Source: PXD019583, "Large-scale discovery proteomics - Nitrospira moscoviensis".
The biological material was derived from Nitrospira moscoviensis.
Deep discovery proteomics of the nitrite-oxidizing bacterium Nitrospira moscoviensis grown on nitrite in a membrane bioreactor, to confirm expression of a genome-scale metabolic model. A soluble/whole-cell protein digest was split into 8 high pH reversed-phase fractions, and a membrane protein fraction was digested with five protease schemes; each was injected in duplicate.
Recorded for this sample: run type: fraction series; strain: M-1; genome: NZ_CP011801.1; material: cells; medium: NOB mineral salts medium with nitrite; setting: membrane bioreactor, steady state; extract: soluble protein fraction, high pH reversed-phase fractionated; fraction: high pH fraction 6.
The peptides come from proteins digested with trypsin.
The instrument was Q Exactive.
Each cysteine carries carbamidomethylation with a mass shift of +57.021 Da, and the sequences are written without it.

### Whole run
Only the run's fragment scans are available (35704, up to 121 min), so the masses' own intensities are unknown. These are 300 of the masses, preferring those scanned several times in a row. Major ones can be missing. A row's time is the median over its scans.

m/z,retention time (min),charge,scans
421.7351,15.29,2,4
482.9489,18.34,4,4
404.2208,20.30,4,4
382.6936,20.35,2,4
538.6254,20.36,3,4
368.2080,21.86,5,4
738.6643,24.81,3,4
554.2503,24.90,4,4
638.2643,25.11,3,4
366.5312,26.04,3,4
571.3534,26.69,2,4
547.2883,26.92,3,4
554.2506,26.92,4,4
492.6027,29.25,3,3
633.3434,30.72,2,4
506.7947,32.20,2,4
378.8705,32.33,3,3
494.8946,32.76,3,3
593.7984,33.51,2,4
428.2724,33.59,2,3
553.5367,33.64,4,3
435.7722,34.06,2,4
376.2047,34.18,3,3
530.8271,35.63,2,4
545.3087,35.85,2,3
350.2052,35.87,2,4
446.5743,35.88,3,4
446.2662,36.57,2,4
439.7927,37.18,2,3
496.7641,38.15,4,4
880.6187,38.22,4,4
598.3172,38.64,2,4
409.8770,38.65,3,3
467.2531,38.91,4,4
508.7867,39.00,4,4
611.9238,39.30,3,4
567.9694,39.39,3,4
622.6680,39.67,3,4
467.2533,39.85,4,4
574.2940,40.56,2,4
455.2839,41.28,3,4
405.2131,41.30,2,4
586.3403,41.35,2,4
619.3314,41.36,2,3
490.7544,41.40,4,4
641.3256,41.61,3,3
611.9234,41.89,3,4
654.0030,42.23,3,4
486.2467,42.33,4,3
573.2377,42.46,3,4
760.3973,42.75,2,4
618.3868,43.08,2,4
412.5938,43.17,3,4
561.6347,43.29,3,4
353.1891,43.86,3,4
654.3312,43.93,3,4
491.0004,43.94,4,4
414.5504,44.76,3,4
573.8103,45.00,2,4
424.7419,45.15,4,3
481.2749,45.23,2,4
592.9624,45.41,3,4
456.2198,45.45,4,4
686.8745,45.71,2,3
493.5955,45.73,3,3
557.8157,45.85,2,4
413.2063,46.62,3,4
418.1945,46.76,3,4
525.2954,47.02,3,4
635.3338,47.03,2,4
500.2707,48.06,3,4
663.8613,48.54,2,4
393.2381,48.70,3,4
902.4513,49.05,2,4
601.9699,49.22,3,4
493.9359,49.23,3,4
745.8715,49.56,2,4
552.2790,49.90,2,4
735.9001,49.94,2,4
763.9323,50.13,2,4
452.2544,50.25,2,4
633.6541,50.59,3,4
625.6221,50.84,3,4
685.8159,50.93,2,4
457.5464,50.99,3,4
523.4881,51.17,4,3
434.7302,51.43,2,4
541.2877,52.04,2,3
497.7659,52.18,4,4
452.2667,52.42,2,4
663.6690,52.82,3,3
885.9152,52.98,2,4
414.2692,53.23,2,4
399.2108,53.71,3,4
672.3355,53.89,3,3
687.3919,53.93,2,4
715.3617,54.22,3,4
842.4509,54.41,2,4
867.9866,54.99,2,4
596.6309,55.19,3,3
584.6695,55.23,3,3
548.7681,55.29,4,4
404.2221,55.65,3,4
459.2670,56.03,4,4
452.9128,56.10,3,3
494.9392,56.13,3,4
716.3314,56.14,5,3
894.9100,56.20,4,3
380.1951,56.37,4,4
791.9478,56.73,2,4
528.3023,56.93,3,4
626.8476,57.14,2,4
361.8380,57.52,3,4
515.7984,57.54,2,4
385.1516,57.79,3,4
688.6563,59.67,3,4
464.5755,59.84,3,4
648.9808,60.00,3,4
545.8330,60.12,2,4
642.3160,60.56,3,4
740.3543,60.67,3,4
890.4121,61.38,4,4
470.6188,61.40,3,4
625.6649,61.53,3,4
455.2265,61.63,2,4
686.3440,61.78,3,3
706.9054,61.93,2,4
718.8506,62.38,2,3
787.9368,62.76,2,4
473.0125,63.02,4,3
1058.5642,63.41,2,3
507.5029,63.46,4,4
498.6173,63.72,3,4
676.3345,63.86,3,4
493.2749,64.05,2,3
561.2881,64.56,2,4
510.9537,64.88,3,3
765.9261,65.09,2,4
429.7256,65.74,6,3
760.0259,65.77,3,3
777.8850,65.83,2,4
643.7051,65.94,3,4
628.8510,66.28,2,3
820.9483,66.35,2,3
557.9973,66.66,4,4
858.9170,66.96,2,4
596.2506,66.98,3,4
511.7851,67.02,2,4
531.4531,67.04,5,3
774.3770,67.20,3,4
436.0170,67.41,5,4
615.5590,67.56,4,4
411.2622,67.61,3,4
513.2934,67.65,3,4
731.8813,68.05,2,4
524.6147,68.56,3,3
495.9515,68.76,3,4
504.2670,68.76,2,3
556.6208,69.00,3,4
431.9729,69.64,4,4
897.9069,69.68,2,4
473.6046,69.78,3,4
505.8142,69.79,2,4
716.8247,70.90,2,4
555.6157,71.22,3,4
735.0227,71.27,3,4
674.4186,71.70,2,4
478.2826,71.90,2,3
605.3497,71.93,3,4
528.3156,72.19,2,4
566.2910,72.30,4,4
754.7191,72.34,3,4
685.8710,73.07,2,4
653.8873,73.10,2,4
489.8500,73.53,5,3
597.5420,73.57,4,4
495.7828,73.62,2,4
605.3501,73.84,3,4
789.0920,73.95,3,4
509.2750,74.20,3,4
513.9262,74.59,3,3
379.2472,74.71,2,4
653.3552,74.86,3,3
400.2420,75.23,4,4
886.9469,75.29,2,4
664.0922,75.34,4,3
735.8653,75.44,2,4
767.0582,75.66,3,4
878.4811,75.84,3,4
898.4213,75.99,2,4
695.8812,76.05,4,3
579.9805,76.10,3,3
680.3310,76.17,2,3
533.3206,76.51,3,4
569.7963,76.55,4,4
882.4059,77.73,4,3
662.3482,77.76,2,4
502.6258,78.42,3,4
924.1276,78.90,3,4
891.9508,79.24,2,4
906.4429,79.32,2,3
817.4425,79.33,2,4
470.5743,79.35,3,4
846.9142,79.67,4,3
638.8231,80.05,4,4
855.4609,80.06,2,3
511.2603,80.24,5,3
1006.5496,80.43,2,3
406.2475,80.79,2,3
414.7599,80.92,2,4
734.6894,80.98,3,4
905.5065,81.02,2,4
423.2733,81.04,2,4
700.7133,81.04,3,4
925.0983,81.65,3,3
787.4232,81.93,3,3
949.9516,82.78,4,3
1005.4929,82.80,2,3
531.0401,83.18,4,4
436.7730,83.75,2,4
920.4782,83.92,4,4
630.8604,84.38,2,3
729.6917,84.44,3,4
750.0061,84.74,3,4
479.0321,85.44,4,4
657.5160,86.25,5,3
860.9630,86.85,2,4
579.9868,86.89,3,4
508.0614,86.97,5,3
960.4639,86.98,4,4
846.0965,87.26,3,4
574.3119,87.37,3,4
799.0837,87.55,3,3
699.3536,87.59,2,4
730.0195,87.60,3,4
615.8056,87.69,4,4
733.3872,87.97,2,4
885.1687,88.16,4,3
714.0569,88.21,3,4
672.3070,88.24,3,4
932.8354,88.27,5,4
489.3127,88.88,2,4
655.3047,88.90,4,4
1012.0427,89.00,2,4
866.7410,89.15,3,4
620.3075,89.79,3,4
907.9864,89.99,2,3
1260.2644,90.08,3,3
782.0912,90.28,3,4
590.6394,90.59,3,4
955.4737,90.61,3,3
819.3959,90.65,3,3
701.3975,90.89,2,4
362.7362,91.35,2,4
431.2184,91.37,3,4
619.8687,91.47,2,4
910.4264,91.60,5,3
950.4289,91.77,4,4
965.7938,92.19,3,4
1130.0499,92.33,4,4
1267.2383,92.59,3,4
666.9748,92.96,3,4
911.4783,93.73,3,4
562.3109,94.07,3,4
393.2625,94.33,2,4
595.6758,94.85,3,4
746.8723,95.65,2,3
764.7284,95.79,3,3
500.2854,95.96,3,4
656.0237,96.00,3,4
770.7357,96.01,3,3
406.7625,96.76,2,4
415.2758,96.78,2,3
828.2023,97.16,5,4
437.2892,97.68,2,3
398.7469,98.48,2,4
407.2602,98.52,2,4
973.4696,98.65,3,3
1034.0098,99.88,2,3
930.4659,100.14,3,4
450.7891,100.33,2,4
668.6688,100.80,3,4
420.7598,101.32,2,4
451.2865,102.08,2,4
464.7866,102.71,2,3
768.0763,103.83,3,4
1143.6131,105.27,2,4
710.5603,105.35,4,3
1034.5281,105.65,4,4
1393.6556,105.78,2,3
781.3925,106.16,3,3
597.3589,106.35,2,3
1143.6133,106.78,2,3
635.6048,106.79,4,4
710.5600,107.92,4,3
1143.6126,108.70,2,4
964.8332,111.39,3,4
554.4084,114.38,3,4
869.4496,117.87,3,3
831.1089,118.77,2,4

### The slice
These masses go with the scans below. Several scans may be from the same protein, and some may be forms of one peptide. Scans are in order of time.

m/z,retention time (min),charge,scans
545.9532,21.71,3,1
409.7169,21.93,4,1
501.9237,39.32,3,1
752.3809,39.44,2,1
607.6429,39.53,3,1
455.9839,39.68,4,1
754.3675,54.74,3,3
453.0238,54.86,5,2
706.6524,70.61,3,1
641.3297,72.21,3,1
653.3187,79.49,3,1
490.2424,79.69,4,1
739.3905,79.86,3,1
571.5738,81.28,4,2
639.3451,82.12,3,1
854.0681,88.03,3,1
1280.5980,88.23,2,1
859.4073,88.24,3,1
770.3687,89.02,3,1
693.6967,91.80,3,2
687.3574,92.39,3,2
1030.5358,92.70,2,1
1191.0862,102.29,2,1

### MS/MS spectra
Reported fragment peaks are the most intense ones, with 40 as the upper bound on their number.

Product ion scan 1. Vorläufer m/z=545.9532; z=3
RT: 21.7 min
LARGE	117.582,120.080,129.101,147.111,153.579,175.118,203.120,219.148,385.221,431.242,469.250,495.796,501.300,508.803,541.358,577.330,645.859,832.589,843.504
Fragment ions:
175.118,y1
541.358,y4
508.803,y8^2+
577.330,y9^2+
645.859,y10^2+
469.250,y11^3+
203.120,a2
120.080,imm(F)
Ranking: {"MVDHHKEFAPLRR": "fairly high"}
From: Enoyl-[acyl-carrier-protein] reductase [NADH] (fabI, A0A0K2G6S1)

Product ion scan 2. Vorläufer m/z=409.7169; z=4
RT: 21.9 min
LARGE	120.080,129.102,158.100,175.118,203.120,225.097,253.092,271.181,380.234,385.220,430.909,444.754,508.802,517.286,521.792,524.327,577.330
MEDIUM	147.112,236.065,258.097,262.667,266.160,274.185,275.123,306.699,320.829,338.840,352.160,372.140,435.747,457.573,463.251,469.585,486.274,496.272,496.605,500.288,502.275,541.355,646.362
The same neutral mass as scan 1, in a different charge state and at about the same time. Recurring here: that scan's y1, y4, y8^2+ and y9^2+.
Fragment ions:
175.118,y1
541.355,y4
271.181,y4^2+
306.699,y5^2+
380.234,y6^2+
444.754,y7^2+
508.802,y8^2+
577.330,y9^2+
385.220,y9^3+
430.909,y10^3+
502.275,y12^3+
524.327,y4-NH3
262.667,y4-NH3^2+
435.747,y7-H2O^2+
500.288,y8-NH3^2+
203.120,a2
225.097,internal DH-CO
253.092,internal DH
266.160,internal HK
275.123,internal HH
352.160,internal VDH
120.080,imm(F)
Ranking: {"MVDHHKEFAPLRR": "high"}
From: Enoyl-[acyl-carrier-protein] reductase [NADH] (fabI, A0A0K2G6S1)

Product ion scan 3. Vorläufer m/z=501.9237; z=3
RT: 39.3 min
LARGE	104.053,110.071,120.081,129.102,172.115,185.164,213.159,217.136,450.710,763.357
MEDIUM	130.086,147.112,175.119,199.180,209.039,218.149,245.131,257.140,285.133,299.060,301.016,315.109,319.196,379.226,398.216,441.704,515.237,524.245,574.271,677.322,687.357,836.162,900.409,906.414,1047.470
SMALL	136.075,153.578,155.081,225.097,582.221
Fragment ions:
147.112,y1
218.149,y2
319.196,y3
763.357,y7
900.409,y8
450.710,y8^2+
1047.470,y9
524.245,y9^2+
245.131,b2
129.102,y1-H2O
130.086,y1-NH3
441.704,y8-H2O^2+
515.237,y9-H2O^2+
217.136,a2
185.164,internal IV-CO
213.159,internal IV
225.097,internal HS
257.140,internal FH-CO
285.133,internal FH
398.216,internal LFH
104.053,imm(M)
110.071,imm(H)
120.081,imm(F)
Ranking: {"MIVLFHSNNETAK": "high"}
From: Organic solvent tolerance-like N-terminal domain-containing protein (NITMOv2_1236, A0A0K2G9X0)

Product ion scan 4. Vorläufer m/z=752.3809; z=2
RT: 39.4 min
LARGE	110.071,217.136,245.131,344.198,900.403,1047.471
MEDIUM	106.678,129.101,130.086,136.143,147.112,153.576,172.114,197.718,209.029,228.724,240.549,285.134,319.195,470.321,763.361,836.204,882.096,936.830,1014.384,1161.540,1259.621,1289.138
Same neutral mass as scan 3, at another charge and at about the same time. Recurring here: scan 3's b2, y1, y3, y7, y8 and y9.
Fragment ions:
147.112,y1
319.195,y3
763.361,y7
900.403,y8
1047.471,y9
1259.621,y11
245.131,b2
344.198,b3
129.101,y1-H2O
130.086,y1-NH3
217.136,a2
285.134,internal FH
110.071,imm(H)
Ranking: {"MIVLFHSNNETAK": "high"}
From: Organic solvent tolerance-like N-terminal domain-containing protein (NITMOv2_1236, A0A0K2G9X0)

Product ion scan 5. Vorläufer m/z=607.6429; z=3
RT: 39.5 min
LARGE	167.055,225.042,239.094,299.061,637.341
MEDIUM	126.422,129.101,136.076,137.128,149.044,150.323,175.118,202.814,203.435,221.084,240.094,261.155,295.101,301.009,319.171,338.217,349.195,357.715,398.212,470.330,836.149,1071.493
Fragment ions:
261.155,y3
398.212,y4
637.341,y7
319.171,y7^2+
1071.493,b10
129.101,y1-H2O
Ranking: {"LTFGHACVNALPAAHGGK": "low"}
From: Putative Trehalose-phosphatase (NITMOv2_2495, A0A0K2GD95), if the peptide is right

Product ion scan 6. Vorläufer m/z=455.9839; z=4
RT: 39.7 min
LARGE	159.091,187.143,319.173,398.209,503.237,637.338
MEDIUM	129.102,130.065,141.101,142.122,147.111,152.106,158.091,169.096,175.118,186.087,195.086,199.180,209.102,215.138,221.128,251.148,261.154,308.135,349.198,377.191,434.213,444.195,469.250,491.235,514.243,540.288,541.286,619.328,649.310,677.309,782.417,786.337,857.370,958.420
Fragment ions:
147.111,y1
261.154,y3
398.209,y4
469.250,y5
540.288,y6
637.338,y7
319.173,y7^2+
215.138,b2
129.102,y1-H2O
187.143,a2
377.191,internal PAAH
434.213,internal PAAHG
491.235,internal PAAHGG
Ranking: {"LTFGHACVNALPAAHGGK": "fairly high"}
From: Putative Trehalose-phosphatase (NITMOv2_2495, A0A0K2GD95)

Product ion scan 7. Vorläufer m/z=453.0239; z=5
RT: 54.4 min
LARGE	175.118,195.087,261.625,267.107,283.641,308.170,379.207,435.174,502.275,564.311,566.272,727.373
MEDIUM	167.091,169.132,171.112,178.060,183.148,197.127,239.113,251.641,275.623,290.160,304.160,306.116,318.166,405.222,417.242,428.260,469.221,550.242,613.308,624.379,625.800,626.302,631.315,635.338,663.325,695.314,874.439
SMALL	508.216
Fragment ions:
175.118,y1
304.160,y2
417.242,y3
564.311,y4
727.373,y5
874.439,y6
195.087,b2
308.170,b3
379.207,b4
625.800,b13^2+
290.160,b3-H2O
167.091,a2
626.302,b13^2+ isotope
Ranking: {"HGLAIGHGHGPTDHFYFLER": "high"}
From: hydroxymethylpyrimidine kinase (thiD, A0A0K2G988)
Apparently also in the isolation window: HEWPIEPFM(ox)R (3+, m/z 453.21): b2 267.107, y3 469.221, b4 550.242, y4 566.272, b5 663.325, y5 695.314

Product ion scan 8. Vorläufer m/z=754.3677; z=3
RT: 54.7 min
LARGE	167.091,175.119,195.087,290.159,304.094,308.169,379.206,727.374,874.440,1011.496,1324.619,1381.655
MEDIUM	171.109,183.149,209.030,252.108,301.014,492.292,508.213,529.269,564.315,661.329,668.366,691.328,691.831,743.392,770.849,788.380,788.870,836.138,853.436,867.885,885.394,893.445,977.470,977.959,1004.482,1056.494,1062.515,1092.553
Same neutral mass as scan 7, in a different charge state and at about the same time. Recurring here: that scan's b2, b3, b4, y1, y4, y5 and y6.
Fragment ions:
175.119,y1
564.315,y4
727.374,y5
874.440,y6
1011.496,y7
1324.619,y10
1381.655,y11
691.328,y11^2+
788.380,y13^2+
885.394,y15^2+
977.470,y17^2+
1062.515,y19^2+
195.087,b2
308.169,b3
379.206,b4
492.292,b5
743.392,b8
290.159,b3-H2O
668.366,b7-H2O
167.091,a2
252.108,internal GHG
691.831,y11^2+ isotope
Ranking: {"HGLAIGHGHGPTDHFYFLER": "high"}
From: hydroxymethylpyrimidine kinase (thiD, A0A0K2G988)

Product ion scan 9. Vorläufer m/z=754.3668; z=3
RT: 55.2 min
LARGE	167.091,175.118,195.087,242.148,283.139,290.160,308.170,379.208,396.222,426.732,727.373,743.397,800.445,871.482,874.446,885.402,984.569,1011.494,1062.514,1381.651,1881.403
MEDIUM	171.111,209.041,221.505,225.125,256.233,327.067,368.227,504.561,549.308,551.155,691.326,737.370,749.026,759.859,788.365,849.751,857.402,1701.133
Same precursor as scan 8 and at about the same time. Recurring here: that scan's y5, y6, y7, y11, y11^2+, y13^2+, y15^2+ and y19^2+.
Fragment ions:
175.118,y1
727.373,y5
874.446,y6
1011.494,y7
1381.651,y11
691.326,y11^2+
759.859,y12^2+
788.365,y13^2+
885.402,y15^2+
1062.514,y19^2+
195.087,b2
308.170,b3
379.208,b4
549.308,b6
743.397,b8
857.402,y6-NH3
290.160,b3-H2O
167.091,a2
171.111,internal GL
242.148,internal GLA
Ranking: {"HGLAIGHGHGPTDHFYFLER": "high"}
From: hydroxymethylpyrimidine kinase (thiD, A0A0K2G988)

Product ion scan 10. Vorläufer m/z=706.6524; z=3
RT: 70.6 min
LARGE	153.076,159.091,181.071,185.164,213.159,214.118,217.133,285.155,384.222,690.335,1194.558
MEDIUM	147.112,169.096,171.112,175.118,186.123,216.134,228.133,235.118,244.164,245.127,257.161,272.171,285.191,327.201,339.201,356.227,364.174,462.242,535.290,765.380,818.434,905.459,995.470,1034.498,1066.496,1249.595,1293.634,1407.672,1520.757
Fragment ions: none
Ranking: none found
Some peaks fit a peptide that may have been co-isolated: IVGGVAVINVGAATETEMKEK (3+, m/z 706.05): y1 147.112, b2 213.159, b4 327.201, y4 535.290, y6 765.380, y8 995.470, y12 1293.634, y13 1407.672, y14 1520.757

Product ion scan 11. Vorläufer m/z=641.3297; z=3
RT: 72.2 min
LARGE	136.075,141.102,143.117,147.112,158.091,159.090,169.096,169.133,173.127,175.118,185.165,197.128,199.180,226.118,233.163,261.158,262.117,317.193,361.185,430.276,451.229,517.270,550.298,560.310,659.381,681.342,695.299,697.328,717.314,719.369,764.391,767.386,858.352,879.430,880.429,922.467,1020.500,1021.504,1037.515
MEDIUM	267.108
Fragment ions:
175.118,y1
560.310,y5
879.430,y8
262.117,b2
361.185,b3
158.091,y1-NH3
226.118,internal PAG
880.429,y8 isotope
Ranking: {"FNVIPAGTELGFDAAKDR picked at isotope +1": "medium"}
From: Glucose-1-phosphate adenylyltransferase (glgC3, A0A0K2GHD2), if the peptide is right

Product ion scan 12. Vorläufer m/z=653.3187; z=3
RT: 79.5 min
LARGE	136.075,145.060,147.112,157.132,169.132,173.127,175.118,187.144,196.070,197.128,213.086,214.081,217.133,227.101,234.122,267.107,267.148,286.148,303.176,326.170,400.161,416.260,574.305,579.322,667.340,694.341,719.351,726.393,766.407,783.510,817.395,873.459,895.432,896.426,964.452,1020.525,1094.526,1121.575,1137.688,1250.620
Fragment ions:
175.118,y1
574.305,y4
817.395,y7
964.452,y8
400.161,b3
895.432,b8
326.170,internal PDL
136.075,imm(Y)
Ranking: {"DFHPDLVAVFGADHVYR": "fairly high"}
From: Glucose-1-phosphate adenylyltransferase (glgC3, A0A0K2GHD2)

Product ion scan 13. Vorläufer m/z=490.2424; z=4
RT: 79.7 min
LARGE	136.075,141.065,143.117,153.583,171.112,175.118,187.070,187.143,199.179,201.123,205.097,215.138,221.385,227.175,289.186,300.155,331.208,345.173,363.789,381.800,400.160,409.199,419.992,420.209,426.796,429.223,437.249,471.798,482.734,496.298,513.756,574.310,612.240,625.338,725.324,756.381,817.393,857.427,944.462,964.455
The same neutral mass as scan 12, at another charge and at about the same time. The peaks in common include scan 12's b3, y1, y4, y7 and y8.
Fragment ions:
175.118,y1
437.249,y3
574.310,y4
345.173,y5^2+
817.393,y7
409.199,y7^2+
964.455,y8
482.734,y8^2+
400.160,b3
612.240,b5
725.324,b6
136.075,imm(Y)
Ranking: {"DFHPDLVAVFGADHVYR": "high"}
From: Glucose-1-phosphate adenylyltransferase (glgC3, A0A0K2GHD2)
Apparently also in the isolation window: ADLLLSTMEALHR (3+, m/z 490.60): b2 187.070, b3 300.155, y4 496.298, y5 625.338, y6 756.381, y7 857.427, y8 944.462

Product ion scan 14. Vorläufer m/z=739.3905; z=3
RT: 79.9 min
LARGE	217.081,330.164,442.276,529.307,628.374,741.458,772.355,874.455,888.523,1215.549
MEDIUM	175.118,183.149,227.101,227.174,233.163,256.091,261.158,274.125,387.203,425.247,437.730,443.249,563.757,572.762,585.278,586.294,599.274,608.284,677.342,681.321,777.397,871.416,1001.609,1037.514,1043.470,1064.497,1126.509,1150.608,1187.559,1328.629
Fragment ions:
175.118,y1
442.276,y4
529.307,y5
628.374,y6
741.458,y7
888.523,y8
1001.609,y9
586.294,b5
772.355,b7
871.416,b8
1043.470,b10
572.762,b11^2+
1215.549,b12
608.284,b12^2+
1328.629,b13
425.247,y4-NH3
1126.509,b11-H2O
563.757,b11-H2O^2+
599.274,b12-H2O^2+
1187.559,a12
217.081,internal DT
233.163,internal LF-CO
261.158,internal LF
Ranking: {"RATEQGEVGDTALFLVSPLGR": "high"}
From: Enoyl-[acyl-carrier-protein] reductase [NADH] (fabI, A0A0K2G6S1)

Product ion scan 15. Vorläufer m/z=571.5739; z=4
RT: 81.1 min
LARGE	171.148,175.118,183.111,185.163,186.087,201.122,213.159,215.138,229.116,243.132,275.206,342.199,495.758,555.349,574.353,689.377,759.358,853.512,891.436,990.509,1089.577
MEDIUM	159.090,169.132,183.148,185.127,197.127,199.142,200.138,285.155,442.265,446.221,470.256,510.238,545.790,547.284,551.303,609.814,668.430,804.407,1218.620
Fragment ions:
275.206,y2
574.353,y5
689.377,y6
804.407,y7
891.436,y8
446.221,y8^2+
990.509,y9
495.758,y9^2+
1089.577,y10
1218.620,y11
609.814,y11^2+
555.349,b5
668.430,b6
853.512,b8
285.155,internal GQV
342.199,internal VLE
442.265,internal KELA
470.256,internal QVLE
Ranking: {"IKELALGQVLEVVSDDEGIKK": "high"}
From: Putative Sulfurtransferase TusA (NITMOv2_4517, A0A0K2GIX5)

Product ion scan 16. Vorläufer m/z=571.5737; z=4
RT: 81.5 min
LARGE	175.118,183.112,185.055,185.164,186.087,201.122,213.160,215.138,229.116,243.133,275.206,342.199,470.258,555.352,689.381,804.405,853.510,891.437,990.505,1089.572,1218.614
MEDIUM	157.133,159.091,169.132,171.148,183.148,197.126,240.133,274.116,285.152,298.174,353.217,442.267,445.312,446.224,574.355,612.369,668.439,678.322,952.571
Same precursor as scan 15 and at about the same time. Recurring here: scan 15's y5, y6, y7, y8, y8^2+, y9, y10 and y11.
Fragment ions:
275.206,y2
445.312,y4
574.355,y5
689.381,y6
804.405,y7
891.437,y8
446.224,y8^2+
990.505,y9
1089.572,y10
1218.614,y11
555.352,b5
853.510,b8
952.571,b9
353.217,b3-H2O
185.164,internal VL-CO
186.087,internal GQ
201.122,internal EV-CO
213.160,internal VL
215.138,internal EL-CO
229.116,internal EV
243.133,internal EL
285.152,internal GQV
342.199,internal VLE
442.267,internal KELA
470.258,internal QVLE
Ranking: {"IKELALGQVLEVVSDDEGIKK": "high"}
From: Putative Sulfurtransferase TusA (NITMOv2_4517, A0A0K2GIX5)

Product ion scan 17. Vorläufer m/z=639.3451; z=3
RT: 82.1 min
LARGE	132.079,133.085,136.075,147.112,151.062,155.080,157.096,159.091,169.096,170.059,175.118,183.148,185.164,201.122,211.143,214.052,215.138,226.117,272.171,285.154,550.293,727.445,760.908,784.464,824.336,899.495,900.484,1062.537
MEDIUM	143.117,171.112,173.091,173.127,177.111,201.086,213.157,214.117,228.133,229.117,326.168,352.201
Fragment ions:
175.118,y1
727.445,y7
784.464,y8
899.495,y9
1062.537,y10
226.117,internal GPA
136.075,imm(Y)
159.091,imm(W)
Ranking: {"WPILTDKYDGPAASLIR": "fairly high"}
From: Glucose-1-phosphate adenylyltransferase (glgC3, A0A0K2GHD2)

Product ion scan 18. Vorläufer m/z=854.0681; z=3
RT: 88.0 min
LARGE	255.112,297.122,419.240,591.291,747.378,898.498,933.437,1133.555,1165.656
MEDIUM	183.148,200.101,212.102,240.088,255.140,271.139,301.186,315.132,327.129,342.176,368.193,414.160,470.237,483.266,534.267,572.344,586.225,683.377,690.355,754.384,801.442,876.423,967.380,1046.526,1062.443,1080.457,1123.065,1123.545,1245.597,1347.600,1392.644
Fragment ions:
419.240,y3
534.267,y4
591.291,y5
690.355,y6
747.378,y7
876.423,y8
933.437,y9
1046.526,y10
1133.555,y11
1392.644,y13
271.139,b3
342.176,b4
470.237,b5
754.384,b9
327.129,internal PND
414.160,internal SPND
586.225,internal PNDMQ
Ranking: {"AAQAQGGGISPNDMQSLGEGVGDMLR picked at isotope +1": "high"}
From: Sec-independent protein translocase protein TatA (tatA, A0A0K2G6Z2)

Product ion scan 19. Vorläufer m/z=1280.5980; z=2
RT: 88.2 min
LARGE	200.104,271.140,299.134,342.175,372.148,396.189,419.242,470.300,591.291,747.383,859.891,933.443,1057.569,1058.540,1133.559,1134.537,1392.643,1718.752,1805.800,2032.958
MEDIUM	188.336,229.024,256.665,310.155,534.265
Fragment ions:
419.242,y3
534.265,y4
591.291,y5
747.383,y7
933.443,y9
1133.559,y11
1392.643,y13
1718.752,y16
859.891,y16^2+
1805.800,y17
2032.958,y20
271.140,b3
342.175,b4
200.104,internal AQ
299.134,internal SPN
Ranking: {"AAQAQGGGISPNDMQSLGEGVGDMLR picked at isotope +1": "fairly high"}
From: Sec-independent protein translocase protein TatA (tatA, A0A0K2G6Z2)

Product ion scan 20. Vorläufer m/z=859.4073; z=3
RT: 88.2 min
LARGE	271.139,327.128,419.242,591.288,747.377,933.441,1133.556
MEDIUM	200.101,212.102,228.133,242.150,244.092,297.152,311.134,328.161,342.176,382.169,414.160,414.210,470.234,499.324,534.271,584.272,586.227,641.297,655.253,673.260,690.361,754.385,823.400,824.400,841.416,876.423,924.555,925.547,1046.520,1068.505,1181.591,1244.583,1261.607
Fragment ions:
419.242,y3
534.271,y4
591.288,y5
690.361,y6
747.377,y7
876.423,y8
933.441,y9
1046.520,y10
1133.556,y11
1261.607,y12
271.139,b3
342.176,b4
470.234,b5
584.272,b7
641.297,b8
754.385,b9
841.416,b10
1244.583,y12-NH3
823.400,b10-H2O
200.101,internal AQ
212.102,internal PN
228.133,internal GGI
244.092,internal GEG
327.128,internal PND
328.161,internal QAQ
414.160,internal SPND
824.400,b10-H2O isotope
Ranking: {"AAQAQGGGISPNDM(ox)QSLGEGVGDMLR picked at isotope +1": "fairly high"}
From: Sec-independent protein translocase protein TatA (tatA, A0A0K2G6Z2)

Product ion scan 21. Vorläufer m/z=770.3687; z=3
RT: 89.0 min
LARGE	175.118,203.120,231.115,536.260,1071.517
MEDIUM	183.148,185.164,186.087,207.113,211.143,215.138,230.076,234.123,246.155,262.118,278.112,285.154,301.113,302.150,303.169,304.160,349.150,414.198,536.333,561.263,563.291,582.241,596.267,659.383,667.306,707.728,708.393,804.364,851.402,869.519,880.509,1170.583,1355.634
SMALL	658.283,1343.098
Fragment ions:
175.118,y1
304.160,y2
596.267,y4
667.306,y5
804.364,y6
1071.517,y9
536.260,y9^2+
1170.583,y10
231.115,b2
302.150,b3
203.120,a2
186.087,internal NA
230.076,internal DN
234.123,internal NF-CO
262.118,internal NF
278.112,internal YN
285.154,internal NAV
301.113,internal DNA
349.150,internal AYN
414.198,internal LDNA
Ranking: {"VMAYNFLDNAVPGLHAYEER": "fairly high"}
From: Glucose-1-phosphate adenylyltransferase (glgC3, A0A0K2GHD2)

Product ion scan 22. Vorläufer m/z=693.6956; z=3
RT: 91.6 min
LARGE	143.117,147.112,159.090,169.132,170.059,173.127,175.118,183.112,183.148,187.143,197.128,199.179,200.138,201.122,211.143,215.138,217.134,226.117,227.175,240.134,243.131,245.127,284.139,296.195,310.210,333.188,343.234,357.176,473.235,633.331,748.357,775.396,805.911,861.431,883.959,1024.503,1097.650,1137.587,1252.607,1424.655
Fragment ions:
175.118,y1
333.188,y3
633.331,y6
748.357,y7
861.431,y8
1024.503,y9
1137.587,y10
1252.607,y11
243.131,b2
357.176,b3
215.138,a2
473.235,internal PFID
Ranking: {"LENIPFIDLYLDKGDGTR": "high"}
From: Sulfate adenylyltransferase subunit 2 (cysD, A0A0K2G762)

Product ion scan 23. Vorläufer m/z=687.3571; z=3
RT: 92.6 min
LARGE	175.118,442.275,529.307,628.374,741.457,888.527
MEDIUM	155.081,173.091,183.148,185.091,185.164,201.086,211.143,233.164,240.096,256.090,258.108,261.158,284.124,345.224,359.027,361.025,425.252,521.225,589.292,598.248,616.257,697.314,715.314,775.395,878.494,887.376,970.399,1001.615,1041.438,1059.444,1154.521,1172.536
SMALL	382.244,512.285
Relative to scan 14, the neutral mass is about 156.10 Da lighter. Recurring here: scan 14's y1, y4, y5, y6, y7, y8 and y9. Shifted by that mass: that scan's b7 to 616.257 (b6 here), b8 to 715.314 (b7 here), b10 to 887.376 (b9 here), b12 to 1059.444 (b11 here), b13 to 1172.536 (b12 here).
Fragment ions:
175.118,y1
345.224,y3
442.275,y4
529.307,y5
628.374,y6
741.457,y7
888.527,y8
1001.615,y9
173.091,b2
616.257,b6
715.314,b7
887.376,b9
1059.444,b11
1172.536,b12
425.252,y4-NH3
512.285,y5-NH3
155.081,b2-H2O
284.124,b3-H2O
598.248,b6-H2O
697.314,b7-H2O
970.399,b10-H2O
1041.438,b11-H2O
1154.521,b12-H2O
183.148,internal PL-CO
185.091,internal SP
211.143,internal PL
233.164,internal LF-CO
240.096,internal EQ-H2O
258.108,internal EQ
261.158,internal LF
Ranking: {"ATEQGEVGDTALFLVSPLGR": "high"}
From: Enoyl-[acyl-carrier-protein] reductase [NADH] (fabI, A0A0K2G6S1)

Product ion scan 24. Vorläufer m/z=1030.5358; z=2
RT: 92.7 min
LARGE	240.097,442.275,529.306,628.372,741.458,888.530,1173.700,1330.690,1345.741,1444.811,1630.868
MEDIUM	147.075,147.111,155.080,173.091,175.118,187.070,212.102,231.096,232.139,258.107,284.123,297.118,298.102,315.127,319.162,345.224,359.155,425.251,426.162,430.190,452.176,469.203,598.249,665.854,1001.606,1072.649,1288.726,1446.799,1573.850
Same neutral mass as scan 23, in a different charge state and at about the same time. Shared peaks include that scan's y1, y3, y4, y5, y6, y7, y8 and y9.
Fragment ions:
175.118,y1
232.139,y2
345.224,y3
442.275,y4
529.306,y5
628.372,y6
741.458,y7
888.530,y8
1001.606,y9
1072.649,y10
1173.700,y11
1288.726,y12
1345.741,y13
1444.811,y14
1573.850,y15
1630.868,y16
173.091,b2
430.190,b4
425.251,y4-NH3
155.080,b2-H2O
284.123,b3-H2O
469.203,b5-H2O
598.249,b6-H2O
187.070,internal GE
231.096,internal TE
240.097,internal EQ-H2O
258.107,internal EQ
297.118,internal EQG-H2O
315.127,internal EQG
359.155,internal TEQ
Ranking: {"ATEQGEVGDTALFLVSPLGR": "high"}
From: Enoyl-[acyl-carrier-protein] reductase [NADH] (fabI, A0A0K2G6S1)

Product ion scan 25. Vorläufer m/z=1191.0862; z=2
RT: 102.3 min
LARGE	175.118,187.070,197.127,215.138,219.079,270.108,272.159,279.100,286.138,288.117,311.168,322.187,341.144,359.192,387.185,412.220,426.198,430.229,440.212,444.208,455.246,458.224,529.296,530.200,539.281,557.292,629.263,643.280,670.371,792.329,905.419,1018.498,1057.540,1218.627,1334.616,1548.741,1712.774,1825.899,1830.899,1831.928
Fragment ions:
279.100,y2
1057.540,y10
1334.616,y13
1548.741,y15
272.159,b3
458.224,b5
557.292,b6
670.371,b7
1831.928,b18
311.168,b4-H2O
440.212,b5-H2O
539.281,b6-H2O
430.229,a5
529.296,a6
270.108,internal TGE-H2O
286.138,internal GEV
288.117,internal TGE
359.192,internal SLAS
387.185,internal TGEV
Ranking: {"GITGEVIYVDGGYHILGSLASME": "fairly high"}
From: Enoyl-[acyl-carrier-protein] reductase [NADH] (fabI, A0A0K2G6S1)

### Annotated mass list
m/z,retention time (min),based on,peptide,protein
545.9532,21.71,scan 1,MVDHHKEFAPLRR,fabI
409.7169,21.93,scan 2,MVDHHKEFAPLRR,fabI
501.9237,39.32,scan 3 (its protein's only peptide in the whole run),MIVLFHSNNETAK,Organic solvent tolerance-like N-terminal domain-containing protein (A0A0K2G9X0) (rests on one peptide)
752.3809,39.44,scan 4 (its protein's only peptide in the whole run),MIVLFHSNNETAK,Organic solvent tolerance-like N-terminal domain-containing protein (A0A0K2G9X0) (rests on one peptide)
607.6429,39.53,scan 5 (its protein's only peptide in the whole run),LTFGHACVNALPAAHGGK (uncertain),"Putative Trehalose-phosphatase (A0A0K2GD95), if the peptide is right (rests on one peptide)"
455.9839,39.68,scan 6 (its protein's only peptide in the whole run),LTFGHACVNALPAAHGGK,Putative Trehalose-phosphatase (A0A0K2GD95) (rests on one peptide)
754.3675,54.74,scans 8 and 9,HGLAIGHGHGPTDHFYFLER,thiD
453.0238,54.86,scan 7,HGLAIGHGHGPTDHFYFLER,thiD
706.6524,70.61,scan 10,unknown,-
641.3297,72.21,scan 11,FNVIPAGTELGFDAAKDR picked at isotope +1 (uncertain),"glgC3, if the peptide is right"
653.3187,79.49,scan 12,DFHPDLVAVFGADHVYR,glgC3
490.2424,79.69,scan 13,DFHPDLVAVFGADHVYR,glgC3
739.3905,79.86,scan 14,RATEQGEVGDTALFLVSPLGR,fabI
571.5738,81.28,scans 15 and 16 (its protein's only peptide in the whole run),IKELALGQVLEVVSDDEGIKK,Putative Sulfurtransferase TusA (A0A0K2GIX5) (rests on one peptide)
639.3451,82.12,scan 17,WPILTDKYDGPAASLIR,glgC3
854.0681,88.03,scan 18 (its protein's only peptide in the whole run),AAQAQGGGISPNDMQSLGEGVGDMLR picked at isotope +1,tatA (rests on one peptide)
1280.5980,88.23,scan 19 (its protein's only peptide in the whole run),AAQAQGGGISPNDMQSLGEGVGDMLR picked at isotope +1,tatA (rests on one peptide)
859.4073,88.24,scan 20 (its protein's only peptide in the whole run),AAQAQGGGISPNDM(ox)QSLGEGVGDMLR picked at isotope +1,tatA (rests on one peptide)
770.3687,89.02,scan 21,VMAYNFLDNAVPGLHAYEER,glgC3
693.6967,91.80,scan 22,LENIPFIDLYLDKGDGTR,cysD
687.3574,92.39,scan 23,ATEQGEVGDTALFLVSPLGR,fabI
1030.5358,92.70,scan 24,ATEQGEVGDTALFLVSPLGR,fabI
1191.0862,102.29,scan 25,GITGEVIYVDGGYHILGSLASME,fabI

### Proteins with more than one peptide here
- Scans 1, 2, 14, 23, 24 and 25: 4 peptides of Enoyl-[acyl-carrier-protein] reductase [NADH] (fabI, A0A0K2G6S1). These scans cover residues 204-259 of its 259 residues.
- Scans 12, 13, 17 and 21: 3 peptides of Glucose-1-phosphate adenylyltransferase (glgC3, A0A0K2GHD2). These scans cover residues 119-135, 245-264 and 297-313 of its 418 residues. Scan 11 may belong here too.